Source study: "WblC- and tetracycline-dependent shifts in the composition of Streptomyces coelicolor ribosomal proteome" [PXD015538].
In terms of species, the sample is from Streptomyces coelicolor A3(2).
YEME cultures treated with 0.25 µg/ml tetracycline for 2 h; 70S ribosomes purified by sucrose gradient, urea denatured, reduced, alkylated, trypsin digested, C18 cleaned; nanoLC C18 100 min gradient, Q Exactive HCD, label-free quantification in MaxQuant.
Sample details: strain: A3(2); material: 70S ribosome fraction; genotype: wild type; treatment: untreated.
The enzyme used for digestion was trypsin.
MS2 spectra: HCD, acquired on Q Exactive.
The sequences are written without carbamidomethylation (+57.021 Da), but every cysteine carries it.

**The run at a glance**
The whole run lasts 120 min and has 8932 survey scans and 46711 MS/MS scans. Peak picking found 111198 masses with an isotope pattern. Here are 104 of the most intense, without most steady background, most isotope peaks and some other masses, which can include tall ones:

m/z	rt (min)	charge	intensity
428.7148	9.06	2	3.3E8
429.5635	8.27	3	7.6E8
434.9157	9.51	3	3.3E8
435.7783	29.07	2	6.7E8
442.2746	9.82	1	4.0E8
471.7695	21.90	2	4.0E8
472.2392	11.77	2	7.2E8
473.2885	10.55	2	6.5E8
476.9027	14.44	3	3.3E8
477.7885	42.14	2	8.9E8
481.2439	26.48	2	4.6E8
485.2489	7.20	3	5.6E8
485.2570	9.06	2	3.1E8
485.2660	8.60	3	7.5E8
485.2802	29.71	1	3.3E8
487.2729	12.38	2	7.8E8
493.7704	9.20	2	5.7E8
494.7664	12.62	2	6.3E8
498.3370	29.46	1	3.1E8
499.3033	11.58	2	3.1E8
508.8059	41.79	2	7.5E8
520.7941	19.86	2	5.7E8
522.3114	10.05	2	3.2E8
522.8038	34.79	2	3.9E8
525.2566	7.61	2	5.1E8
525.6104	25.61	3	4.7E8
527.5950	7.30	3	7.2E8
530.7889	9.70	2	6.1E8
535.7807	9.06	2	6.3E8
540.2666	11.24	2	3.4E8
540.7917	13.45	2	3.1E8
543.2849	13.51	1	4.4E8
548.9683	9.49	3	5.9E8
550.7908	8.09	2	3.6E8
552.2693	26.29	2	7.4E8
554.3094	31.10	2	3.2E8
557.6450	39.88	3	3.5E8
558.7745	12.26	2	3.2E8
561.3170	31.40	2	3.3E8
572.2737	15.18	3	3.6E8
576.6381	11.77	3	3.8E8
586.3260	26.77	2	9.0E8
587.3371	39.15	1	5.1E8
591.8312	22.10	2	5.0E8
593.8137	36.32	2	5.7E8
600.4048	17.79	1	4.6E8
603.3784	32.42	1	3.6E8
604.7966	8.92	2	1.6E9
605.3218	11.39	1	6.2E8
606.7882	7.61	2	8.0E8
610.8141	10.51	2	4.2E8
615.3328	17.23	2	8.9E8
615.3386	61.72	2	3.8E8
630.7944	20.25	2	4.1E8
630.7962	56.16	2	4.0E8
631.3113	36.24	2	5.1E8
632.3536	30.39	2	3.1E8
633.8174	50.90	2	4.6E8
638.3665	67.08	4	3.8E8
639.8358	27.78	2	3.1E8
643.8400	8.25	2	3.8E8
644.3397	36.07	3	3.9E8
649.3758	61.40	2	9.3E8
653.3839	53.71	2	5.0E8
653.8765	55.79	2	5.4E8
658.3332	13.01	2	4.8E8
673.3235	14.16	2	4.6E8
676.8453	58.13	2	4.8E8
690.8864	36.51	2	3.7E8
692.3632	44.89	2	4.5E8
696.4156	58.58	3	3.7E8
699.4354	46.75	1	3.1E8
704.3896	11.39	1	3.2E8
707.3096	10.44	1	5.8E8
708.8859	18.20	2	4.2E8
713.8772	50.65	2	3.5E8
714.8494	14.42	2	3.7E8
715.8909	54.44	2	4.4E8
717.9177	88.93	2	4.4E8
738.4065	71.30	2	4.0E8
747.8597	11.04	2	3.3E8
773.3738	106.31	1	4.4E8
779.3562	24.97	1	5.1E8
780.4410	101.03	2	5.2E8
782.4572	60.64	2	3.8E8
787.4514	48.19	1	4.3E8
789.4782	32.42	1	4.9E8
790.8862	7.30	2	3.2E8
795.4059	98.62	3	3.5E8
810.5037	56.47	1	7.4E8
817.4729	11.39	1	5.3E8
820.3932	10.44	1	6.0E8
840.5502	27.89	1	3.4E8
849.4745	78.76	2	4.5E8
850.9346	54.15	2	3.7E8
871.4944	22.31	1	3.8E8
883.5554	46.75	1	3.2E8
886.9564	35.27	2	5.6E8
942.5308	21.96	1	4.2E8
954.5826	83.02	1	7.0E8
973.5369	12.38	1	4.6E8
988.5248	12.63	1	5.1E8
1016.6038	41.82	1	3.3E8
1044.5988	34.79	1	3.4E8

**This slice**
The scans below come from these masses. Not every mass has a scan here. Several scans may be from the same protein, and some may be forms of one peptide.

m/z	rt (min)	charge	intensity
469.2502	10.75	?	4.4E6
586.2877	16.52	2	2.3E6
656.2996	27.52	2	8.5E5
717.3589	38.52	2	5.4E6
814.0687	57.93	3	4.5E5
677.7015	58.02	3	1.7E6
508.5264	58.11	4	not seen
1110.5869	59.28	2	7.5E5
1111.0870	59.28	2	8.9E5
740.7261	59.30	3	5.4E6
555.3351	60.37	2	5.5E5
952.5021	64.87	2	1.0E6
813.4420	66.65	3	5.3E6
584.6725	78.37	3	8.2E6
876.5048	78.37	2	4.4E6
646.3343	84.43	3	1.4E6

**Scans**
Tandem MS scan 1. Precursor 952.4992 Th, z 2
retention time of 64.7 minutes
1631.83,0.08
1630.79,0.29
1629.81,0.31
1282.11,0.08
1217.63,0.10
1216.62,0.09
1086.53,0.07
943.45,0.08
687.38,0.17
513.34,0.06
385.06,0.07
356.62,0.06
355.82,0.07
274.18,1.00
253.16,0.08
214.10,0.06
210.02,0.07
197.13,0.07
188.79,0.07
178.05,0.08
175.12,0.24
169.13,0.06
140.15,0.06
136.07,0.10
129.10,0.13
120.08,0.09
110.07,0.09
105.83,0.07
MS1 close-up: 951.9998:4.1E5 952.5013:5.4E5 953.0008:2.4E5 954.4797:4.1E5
Rank 1: LRQSPYATLADAVGADVR with an M+1 precursor
Est. probability: 60%
Other contenders: another sequence or form [40%]
Source protein: Dihydroorotate dehydrogenase (quinone) (pyrD, Q9KXR7), if the peptide is right
Annotated peaks: imm(Y) at 136.07; y1 at 175.12; b2-17 at 253.16; y2 at 274.18; y7 at 687.38; b11 at 1216.62; b11 iso1 at 1217.63; b16 at 1629.81

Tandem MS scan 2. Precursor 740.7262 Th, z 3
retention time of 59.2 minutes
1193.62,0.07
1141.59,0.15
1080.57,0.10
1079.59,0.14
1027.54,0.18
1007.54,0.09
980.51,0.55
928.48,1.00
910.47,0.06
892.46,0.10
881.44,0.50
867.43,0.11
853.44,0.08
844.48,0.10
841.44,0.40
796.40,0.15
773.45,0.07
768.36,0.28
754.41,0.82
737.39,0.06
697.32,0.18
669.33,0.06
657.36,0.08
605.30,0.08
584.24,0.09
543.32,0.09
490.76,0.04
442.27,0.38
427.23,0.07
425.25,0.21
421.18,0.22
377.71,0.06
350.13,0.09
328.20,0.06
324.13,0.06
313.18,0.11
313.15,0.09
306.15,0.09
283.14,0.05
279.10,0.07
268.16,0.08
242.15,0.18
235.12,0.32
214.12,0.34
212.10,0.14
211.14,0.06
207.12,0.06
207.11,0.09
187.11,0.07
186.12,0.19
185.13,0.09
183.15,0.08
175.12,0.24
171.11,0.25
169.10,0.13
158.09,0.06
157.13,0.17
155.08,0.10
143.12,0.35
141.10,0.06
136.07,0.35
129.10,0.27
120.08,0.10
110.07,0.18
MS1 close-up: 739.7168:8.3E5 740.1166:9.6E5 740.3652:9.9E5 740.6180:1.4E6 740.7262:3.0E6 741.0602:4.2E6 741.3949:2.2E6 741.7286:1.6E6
Rank 1: LAPHADYLVVNVSSPNTPGLR
Est. probability: 99%
Other contenders: -
Source protein: Dihydroorotate dehydrogenase (quinone) (pyrD, Q9KXR7)
Annotated peaks: imm(H) at 110.07; imm(Y) at 136.07; internal AP-28 at 141.10; internal GL-28 at 143.12; internal PG at 155.08; a2 at 157.13; y1-17 at 158.09; internal AP at 169.10; internal GL at 171.11; y1 at 175.12; b2 at 185.13; internal VN-28 at 186.12; internal VS at 187.11; internal PN at 212.10; internal VN at 214.12; internal PH at 235.12; internal PGL at 268.16; internal DY at 279.10; internal APH at 306.15; internal PNT at 313.15; internal VVN at 313.18; internal HAD at 324.13; y3-17 at 328.20; internal ADY at 350.13; y7(2+) at 377.71; internal PHAD at 421.18; y4-17 at 425.25; y4 at 442.27; b9(2+) at 490.76; y5 at 543.32; internal PHADY at 584.24; b6 at 605.30; y6 at 657.36; internal PHADYL at 697.32; y7-17 at 737.39; y7 at 754.41; b7 at 768.36; y8 at 841.44; b8 at 881.44; y17-18(2+) at 892.46; y9-18 at 910.47; y9 at 928.48; b9 at 980.51; y10 at 1027.54; b10 at 1079.59; y11 at 1141.59; b11 at 1193.62

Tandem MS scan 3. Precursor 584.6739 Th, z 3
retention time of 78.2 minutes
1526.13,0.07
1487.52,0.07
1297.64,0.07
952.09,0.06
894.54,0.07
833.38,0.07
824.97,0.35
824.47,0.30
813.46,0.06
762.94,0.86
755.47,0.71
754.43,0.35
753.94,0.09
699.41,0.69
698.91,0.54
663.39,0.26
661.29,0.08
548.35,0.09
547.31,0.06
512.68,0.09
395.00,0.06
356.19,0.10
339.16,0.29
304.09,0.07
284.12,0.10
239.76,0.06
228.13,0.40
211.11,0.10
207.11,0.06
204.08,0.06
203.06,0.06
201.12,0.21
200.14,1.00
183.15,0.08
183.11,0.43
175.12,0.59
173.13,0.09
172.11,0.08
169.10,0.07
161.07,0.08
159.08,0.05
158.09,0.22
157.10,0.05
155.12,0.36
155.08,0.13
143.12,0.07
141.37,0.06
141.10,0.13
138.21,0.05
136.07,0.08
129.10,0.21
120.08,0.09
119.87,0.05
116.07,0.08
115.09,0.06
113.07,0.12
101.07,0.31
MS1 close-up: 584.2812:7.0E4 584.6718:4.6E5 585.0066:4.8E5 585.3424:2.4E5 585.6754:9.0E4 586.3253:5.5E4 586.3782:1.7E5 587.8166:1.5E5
Rank 1: NLQATEALRPLLSAVR
Est. probability: 90%
Other contenders: -
Source protein: Dihydroorotate dehydrogenase (quinone) (pyrD, Q9KXR7)
Annotated peaks: imm(Q) at 101.07; y1-17 at 158.09; internal SA at 159.08; internal LS-28 at 173.13; y1 at 175.12; internal LS-18 at 183.11; a2 at 200.14; internal LS at 201.12; b2-17 at 211.11; b2 at 228.13; b3-17 at 339.16; b3 at 356.19; y10(2+) at 548.35; y12(2+) at 663.39; y13(2+) at 698.91; y13(2+) iso1 at 699.41; y14-18(2+) at 753.94; y14-17(2+) at 754.43; y7 at 755.47; y14(2+) at 762.94; y8-17 at 894.54

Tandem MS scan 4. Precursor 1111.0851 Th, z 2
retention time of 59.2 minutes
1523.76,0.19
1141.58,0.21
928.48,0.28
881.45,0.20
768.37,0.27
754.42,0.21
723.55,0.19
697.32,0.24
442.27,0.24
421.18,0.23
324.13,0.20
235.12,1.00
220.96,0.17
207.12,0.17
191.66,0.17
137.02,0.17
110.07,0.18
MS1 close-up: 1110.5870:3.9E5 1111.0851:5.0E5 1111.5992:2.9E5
Rank 1: LAPHADYLVVNVSSPNTPGLR with an M+1 precursor
Est. probability: 90%
Other contenders: -
Source protein: Dihydroorotate dehydrogenase (quinone) (pyrD, Q9KXR7)
Annotated peaks: imm(H) at 110.07; internal HAD at 324.13; internal PHAD at 421.18; y4 at 442.27; internal PHADYL at 697.32; y7 at 754.42; b7 at 768.37; b8 at 881.45; y9 at 928.48; y11 at 1141.58

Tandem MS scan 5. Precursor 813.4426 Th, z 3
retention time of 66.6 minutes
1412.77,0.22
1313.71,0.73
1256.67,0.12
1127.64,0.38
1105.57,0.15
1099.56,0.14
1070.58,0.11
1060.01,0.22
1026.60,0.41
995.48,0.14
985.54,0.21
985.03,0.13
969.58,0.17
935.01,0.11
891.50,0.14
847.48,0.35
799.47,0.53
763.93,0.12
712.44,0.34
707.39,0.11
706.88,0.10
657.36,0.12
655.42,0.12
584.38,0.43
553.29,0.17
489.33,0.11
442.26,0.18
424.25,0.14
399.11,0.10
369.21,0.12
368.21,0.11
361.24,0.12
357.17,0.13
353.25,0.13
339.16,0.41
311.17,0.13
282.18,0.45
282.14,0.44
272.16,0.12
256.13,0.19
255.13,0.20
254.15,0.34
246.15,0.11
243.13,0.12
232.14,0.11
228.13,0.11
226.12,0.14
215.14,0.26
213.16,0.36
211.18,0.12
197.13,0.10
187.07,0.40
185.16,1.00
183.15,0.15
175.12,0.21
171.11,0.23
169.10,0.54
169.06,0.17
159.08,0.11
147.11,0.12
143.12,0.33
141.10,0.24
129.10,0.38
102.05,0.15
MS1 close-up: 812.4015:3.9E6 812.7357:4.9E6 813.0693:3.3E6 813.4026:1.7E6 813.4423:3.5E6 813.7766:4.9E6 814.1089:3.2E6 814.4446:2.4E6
Rank 1: EGLGLTSSPALVGETGGLSGAPLKAR
Est. probability: 99%
Other contenders: -
Source protein: Dihydroorotate dehydrogenase (quinone) (pyrD, Q9KXR7)
Annotated peaks: a1 at 102.05; internal PA-28 at 141.10; internal GL-28 at 143.12; a2 at 159.08; b2-18 at 169.06; internal PA at 169.10; internal GL at 171.11; y1 at 175.12; internal LV-28 at 185.16; b2 at 187.07; internal LT-18 at 197.13; internal LV at 213.16; internal LT at 215.14; internal GAP at 226.12; internal GLG at 228.13; y2 at 246.15; internal SPA at 256.13; a3 at 272.16; b3-18 at 282.14; internal PAL at 282.18; b4-18 at 339.16; b4 at 357.17; internal SPAL at 369.21; b6-18 at 553.29; y5 at 584.38; y6 at 655.42; y14(2+) at 657.36; y15(2+) at 706.88; y15(2+) iso1 at 707.39; y7 at 712.44; y8 at 799.47; y18(2+) at 847.48; y10 at 969.58; y21(2+) at 985.03; y21(2+) iso1 at 985.54; y11 at 1026.60; y12 at 1127.64; y14 at 1313.71; y15 at 1412.77

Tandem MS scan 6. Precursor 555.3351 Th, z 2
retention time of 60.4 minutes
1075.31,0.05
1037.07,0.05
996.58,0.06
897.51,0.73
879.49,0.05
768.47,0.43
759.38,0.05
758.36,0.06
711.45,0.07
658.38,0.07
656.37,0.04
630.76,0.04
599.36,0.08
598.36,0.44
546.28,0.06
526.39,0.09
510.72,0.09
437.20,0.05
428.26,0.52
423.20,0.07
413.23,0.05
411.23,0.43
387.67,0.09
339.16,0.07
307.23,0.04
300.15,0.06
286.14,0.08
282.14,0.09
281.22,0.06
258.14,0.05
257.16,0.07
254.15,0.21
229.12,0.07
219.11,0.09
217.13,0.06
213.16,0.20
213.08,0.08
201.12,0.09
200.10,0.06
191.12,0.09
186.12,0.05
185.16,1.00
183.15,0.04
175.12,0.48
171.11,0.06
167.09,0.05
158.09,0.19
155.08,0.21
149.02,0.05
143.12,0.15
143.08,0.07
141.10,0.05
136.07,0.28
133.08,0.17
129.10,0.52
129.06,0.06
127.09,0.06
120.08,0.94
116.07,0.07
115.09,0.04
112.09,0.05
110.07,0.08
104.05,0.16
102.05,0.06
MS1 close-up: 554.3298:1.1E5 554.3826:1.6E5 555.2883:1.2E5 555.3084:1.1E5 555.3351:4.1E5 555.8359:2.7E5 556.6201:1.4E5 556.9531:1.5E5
Rank 1: IVEGLGLPGVR
Est. probability: 99%
Other contenders: -
Source protein: Bi-functional transferase/deacetylase (SCO2962, Q9L1T3)
Annotated peaks: imm(E) at 102.05; imm(R-17) at 112.09; internal PG-28 at 127.09; internal GL-28 at 143.12; internal PG at 155.08; y1-17 at 158.09; internal GL at 171.11; y1 at 175.12; a2 at 185.16; internal VE-28 at 201.12; b2 at 213.16; internal VE at 229.12; internal PGV at 254.15; y2-17 at 257.16; internal EGL-18 at 282.14; internal VEG at 286.14; internal EGL at 300.15; y4-17 at 411.23; y4 at 428.26; y6 at 598.36; y7 at 711.45; y8 at 768.47; y9 at 897.51; y10 at 996.58

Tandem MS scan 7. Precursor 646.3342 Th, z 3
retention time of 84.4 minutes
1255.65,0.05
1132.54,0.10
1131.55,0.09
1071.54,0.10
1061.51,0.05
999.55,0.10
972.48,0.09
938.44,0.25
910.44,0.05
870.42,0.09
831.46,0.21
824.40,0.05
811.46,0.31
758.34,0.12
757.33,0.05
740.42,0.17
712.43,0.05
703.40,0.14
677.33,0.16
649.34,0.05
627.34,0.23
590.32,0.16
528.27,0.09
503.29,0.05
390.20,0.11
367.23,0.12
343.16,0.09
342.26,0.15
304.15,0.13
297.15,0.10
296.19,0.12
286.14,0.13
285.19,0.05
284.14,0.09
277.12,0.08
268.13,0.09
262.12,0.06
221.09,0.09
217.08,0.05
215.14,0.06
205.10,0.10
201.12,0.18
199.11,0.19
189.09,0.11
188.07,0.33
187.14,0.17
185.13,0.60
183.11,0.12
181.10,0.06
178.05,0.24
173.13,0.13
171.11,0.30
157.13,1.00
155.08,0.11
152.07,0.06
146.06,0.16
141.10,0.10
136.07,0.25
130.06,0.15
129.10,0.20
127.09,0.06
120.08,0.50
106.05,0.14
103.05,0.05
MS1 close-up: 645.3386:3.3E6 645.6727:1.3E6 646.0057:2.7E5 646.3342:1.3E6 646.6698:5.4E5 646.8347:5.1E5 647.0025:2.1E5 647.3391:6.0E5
Rank 1: RFPFEFNPAQLSISQR
Est. probability: 99%
Other contenders: -
Source protein: LysM domain-containing protein (SCO4247, Q9L0P4)
Annotated peaks: imm(F) at 120.08; y3 at 390.20; y4 at 503.29; y5 at 590.32; a5 at 649.34; b5 at 677.33; y6 at 703.40; b6 at 824.40; y7 at 831.46; b7 at 938.44; y9 at 999.55

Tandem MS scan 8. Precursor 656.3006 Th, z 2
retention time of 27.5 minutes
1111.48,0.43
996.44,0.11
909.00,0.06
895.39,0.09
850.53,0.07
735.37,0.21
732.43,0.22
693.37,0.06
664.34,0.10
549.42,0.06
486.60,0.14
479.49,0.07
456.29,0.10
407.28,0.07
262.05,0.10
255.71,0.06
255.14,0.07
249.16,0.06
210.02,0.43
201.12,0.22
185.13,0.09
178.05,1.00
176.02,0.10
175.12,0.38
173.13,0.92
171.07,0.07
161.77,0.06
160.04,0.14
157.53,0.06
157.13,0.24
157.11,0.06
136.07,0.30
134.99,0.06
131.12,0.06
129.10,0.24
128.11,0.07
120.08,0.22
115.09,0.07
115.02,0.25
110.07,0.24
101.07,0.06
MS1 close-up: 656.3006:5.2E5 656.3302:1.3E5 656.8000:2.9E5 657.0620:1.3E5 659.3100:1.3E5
Rank 1: TVDTCAAEFAAR
Est. probability: 90%
Other contenders: -
Source protein: Carbamoyl phosphate synthase large chain (carB, Q9KXR6)
Annotated peaks: imm(F) at 120.08; y1-18 at 157.11; a2 at 173.13; y1 at 175.12; b2 at 201.12; y7 at 735.37; y10 at 1111.48

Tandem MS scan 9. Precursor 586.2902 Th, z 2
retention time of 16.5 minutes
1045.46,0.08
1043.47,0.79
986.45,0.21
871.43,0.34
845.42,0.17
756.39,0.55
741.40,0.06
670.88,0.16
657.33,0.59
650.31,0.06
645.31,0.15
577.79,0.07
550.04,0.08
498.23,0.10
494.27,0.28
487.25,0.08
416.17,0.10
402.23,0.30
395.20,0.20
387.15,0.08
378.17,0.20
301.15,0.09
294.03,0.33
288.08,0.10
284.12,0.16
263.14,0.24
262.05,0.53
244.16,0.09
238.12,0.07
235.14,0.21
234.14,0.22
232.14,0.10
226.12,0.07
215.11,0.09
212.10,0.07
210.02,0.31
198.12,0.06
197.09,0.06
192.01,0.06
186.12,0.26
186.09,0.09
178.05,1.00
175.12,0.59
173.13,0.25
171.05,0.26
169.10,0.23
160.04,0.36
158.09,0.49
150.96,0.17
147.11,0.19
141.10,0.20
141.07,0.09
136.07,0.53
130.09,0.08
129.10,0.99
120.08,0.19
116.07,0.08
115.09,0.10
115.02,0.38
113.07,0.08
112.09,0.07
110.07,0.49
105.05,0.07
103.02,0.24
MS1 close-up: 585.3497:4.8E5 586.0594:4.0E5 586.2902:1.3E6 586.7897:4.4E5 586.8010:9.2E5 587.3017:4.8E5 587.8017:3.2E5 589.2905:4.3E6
Rank 1: KGDDVYVYGR
Est. probability: 99%
Other contenders: -
Source protein: Secreted protein (SCO0736, Q9EWT5)
Annotated peaks: imm(R-17) at 112.09; imm(Y) at 136.07; y1-17 at 158.09; b2-17 at 169.10; y1 at 175.12; b2 at 186.12; y2-17 at 215.11; y2 at 232.14; b3-17 at 284.12; internal GDD at 288.08; b3 at 301.15; y3-17 at 378.17; internal GDDV at 387.15; y3 at 395.20; b4 at 416.17; y4 at 494.27; y5 at 657.33; y6 at 756.39; y7 at 871.43; y8 at 986.45; y9 at 1043.47

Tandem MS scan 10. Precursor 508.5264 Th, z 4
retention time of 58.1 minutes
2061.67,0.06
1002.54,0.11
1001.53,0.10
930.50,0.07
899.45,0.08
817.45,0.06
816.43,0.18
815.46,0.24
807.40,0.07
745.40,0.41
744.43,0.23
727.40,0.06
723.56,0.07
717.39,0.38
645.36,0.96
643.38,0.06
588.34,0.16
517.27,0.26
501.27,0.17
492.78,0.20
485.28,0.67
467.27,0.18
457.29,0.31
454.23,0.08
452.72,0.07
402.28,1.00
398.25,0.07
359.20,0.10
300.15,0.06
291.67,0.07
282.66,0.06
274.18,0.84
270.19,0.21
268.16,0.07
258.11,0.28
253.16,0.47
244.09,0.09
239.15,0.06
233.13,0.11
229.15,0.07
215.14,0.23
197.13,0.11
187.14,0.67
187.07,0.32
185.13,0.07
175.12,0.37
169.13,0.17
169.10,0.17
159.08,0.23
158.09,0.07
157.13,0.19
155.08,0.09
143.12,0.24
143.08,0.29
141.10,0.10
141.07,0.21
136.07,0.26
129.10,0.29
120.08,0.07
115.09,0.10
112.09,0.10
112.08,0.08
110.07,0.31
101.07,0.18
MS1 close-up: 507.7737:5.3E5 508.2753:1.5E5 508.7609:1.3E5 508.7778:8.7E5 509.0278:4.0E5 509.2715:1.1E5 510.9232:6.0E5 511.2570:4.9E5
Rank 1: LRQSPYATLADAVGADVRK
Est. probability: 99%
Other contenders: -
Source protein: Dihydroorotate dehydrogenase (quinone) (pyrD, Q9KXR7)
Annotated peaks: imm(Q) at 101.07; imm(R-17) at 112.09; y1-18 at 129.10; imm(Y) at 136.07; internal LA-28 at 157.13; internal AD-28 at 159.08; internal LA at 185.13; internal AD at 187.07; internal TL-28 at 187.14; internal TL-18 at 197.13; internal TL at 215.14; internal GAD at 244.09; b2-17 at 253.16; internal ADA at 258.11; b2 at 270.19; b5-18(2+) at 282.66; b5(2+) at 291.67; internal LAD at 300.15; b3 at 398.25; y3 at 402.28; a4 at 457.29; b4-18 at 467.27; b4 at 485.28; y10(2+) at 501.27; y5 at 588.34; y6 at 645.36; b6-18 at 727.40; y7 at 744.43; b6 at 745.40; y8 at 815.46; b7 at 816.43; b8-18 at 899.45; y9 at 930.50; y10 at 1001.53; y10 iso1 at 1002.54

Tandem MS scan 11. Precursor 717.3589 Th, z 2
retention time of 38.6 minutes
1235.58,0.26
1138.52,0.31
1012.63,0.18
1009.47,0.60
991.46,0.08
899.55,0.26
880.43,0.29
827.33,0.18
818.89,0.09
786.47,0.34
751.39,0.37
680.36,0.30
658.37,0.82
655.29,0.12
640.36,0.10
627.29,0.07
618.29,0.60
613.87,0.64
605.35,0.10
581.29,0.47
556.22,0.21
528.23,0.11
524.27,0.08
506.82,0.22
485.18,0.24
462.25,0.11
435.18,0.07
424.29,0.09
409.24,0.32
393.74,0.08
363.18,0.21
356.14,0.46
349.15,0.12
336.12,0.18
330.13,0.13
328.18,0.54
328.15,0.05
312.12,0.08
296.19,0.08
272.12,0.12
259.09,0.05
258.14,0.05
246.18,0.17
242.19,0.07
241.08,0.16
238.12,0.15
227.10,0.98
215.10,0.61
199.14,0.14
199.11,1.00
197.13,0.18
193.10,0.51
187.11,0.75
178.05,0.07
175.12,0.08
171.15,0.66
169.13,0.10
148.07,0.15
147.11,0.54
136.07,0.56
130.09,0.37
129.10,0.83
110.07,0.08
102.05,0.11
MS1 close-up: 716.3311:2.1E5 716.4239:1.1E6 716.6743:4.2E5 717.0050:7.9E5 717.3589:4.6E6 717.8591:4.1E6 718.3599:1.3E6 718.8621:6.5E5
Rank 1: VVPEEEAVGDYVK
Est. probability: 99%
Other contenders: -
Source protein: Dihydroorotate dehydrogenase (quinone) (pyrD, Q9KXR7)
Annotated peaks: imm(E) at 102.05; y1-18 at 129.10; y1-17 at 130.09; imm(Y) at 136.07; y1 at 147.11; a2 at 171.15; b2 at 199.14; y2 at 246.18; internal VGD at 272.12; b3 at 296.19; internal EEA-18 at 312.12; internal EEA at 330.13; internal GDY at 336.12; internal PEE at 356.14; y3 at 409.24; internal VGDY at 435.18; internal PEEE at 485.18; y4 at 524.27; internal PEEEA at 556.22; y5 at 581.29; y11(2+) at 618.29; internal PEEEAV at 655.29; y6 at 680.36; y7 at 751.39; y8 at 880.43; y9-18 at 991.46; y9 at 1009.47; y10 at 1138.52; y11 at 1235.58

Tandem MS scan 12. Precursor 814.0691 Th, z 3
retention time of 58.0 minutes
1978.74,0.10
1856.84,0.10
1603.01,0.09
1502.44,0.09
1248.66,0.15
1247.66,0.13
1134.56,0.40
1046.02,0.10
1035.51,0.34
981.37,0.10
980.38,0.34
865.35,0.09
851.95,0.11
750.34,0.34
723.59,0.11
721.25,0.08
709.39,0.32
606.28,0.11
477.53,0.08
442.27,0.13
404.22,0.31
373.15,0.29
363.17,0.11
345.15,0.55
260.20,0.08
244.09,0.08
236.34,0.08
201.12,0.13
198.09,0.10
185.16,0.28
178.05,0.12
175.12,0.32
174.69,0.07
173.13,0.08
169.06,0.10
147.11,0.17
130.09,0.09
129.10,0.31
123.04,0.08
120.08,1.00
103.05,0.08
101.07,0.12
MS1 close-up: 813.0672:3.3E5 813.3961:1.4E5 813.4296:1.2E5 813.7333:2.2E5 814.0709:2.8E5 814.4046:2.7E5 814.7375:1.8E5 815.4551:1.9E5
Rank 1: SLVASDHPVEVIVIDDGSSDGTAR with an M+1 precursor
Est. probability: 90%
Other contenders: -
Source protein: Bi-functional transferase/deacetylase (SCO2962, Q9L1T3)
Annotated peaks: a2 at 173.13; y1 at 175.12; b2 at 201.12; y4 at 404.22; y6 at 606.28; y8 at 750.34; y9 at 865.35; y10 at 980.38; b10 at 1035.51; b11 at 1134.56; b12 at 1247.66; b12 iso1 at 1248.66

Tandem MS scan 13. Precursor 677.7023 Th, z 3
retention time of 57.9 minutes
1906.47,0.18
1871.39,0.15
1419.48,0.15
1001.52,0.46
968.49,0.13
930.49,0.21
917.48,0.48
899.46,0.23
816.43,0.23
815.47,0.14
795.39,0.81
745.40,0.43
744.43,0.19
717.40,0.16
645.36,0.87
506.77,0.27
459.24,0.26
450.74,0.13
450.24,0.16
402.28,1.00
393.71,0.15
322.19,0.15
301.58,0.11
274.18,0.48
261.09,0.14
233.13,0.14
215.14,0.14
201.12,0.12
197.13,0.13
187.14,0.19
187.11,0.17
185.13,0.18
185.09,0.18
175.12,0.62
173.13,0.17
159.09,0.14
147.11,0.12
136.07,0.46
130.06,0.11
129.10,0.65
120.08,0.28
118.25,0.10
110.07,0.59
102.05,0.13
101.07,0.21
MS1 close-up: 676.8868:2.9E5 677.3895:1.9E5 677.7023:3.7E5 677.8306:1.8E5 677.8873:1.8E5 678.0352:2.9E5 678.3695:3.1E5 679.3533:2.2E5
The same neutral mass as scan 10, at another charge and at about the same time. Shared peaks include that scan's b6, b7, y3, y6, y7, y8, y9 and y10.
Rank 1: LRQSPYATLADAVGADVRK
Est. probability: 99%
Other contenders: -
Source protein: Dihydroorotate dehydrogenase (quinone) (pyrD, Q9KXR7)
Annotated peaks: imm(Q) at 101.07; y1-18 at 129.10; imm(Y) at 136.07; y1 at 147.11; internal SP at 185.09; internal LA at 185.13; internal TL-28 at 187.14; internal TL-18 at 197.13; internal TL at 215.14; y3 at 402.28; b8-18(2+) at 450.24; b8(2+) at 459.24; b9-18(2+) at 506.77; y6 at 645.36; a6 at 717.40; y7 at 744.43; b6 at 745.40; y8 at 815.47; b7 at 816.43; b8-18 at 899.46; b8 at 917.48; y9 at 930.49; y10 at 1001.52

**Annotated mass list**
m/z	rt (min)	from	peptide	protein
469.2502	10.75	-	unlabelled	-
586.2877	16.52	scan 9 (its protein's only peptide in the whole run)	KGDDVYVYGR	Secreted protein (Q9EWT5) (rests on one peptide)
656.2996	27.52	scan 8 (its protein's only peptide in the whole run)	TVDTCAAEFAAR	carB (rests on one peptide)
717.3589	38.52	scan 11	VVPEEEAVGDYVK	pyrD
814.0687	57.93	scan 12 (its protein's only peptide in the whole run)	SLVASDHPVEVIVIDDGSSDGTAR with an M+1 precursor	Bi-functional transferase/deacetylase (Q9L1T3) (rests on one peptide)
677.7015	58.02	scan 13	LRQSPYATLADAVGADVRK	pyrD
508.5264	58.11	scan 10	LRQSPYATLADAVGADVRK	pyrD
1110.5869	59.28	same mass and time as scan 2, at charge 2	LAPHADYLVVNVSSPNTPGLR	pyrD
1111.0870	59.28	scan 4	LAPHADYLVVNVSSPNTPGLR with an M+1 precursor	pyrD
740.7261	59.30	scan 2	LAPHADYLVVNVSSPNTPGLR	pyrD
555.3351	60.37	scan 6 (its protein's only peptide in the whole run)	IVEGLGLPGVR	Bi-functional transferase/deacetylase (Q9L1T3) (rests on one peptide)
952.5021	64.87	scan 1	LRQSPYATLADAVGADVR with an M+1 precursor (uncertain)	pyrD, if the peptide is right
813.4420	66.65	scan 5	EGLGLTSSPALVGETGGLSGAPLKAR	pyrD
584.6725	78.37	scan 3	NLQATEALRPLLSAVR	pyrD
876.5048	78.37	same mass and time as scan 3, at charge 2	NLQATEALRPLLSAVR	pyrD
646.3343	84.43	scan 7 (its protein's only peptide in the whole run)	RFPFEFNPAQLSISQR	LysM domain-containing protein (Q9L0P4) (rests on one peptide)

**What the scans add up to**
- Scans 2, 3, 4, 5, 10, 11 and 13: 5 peptides of Dihydroorotate dehydrogenase (quinone) (pyrD, Q9KXR7). These scans cover residues 152-164, 169-205, 257-282 and 348-366 of its 368 residues. Scan 1 may belong here too.
- Scans 6 and 12: 2 peptides of Bi-functional transferase/deacetylase (SCO2962, Q9L1T3). These scans cover residues 381-415 of its 734 residues.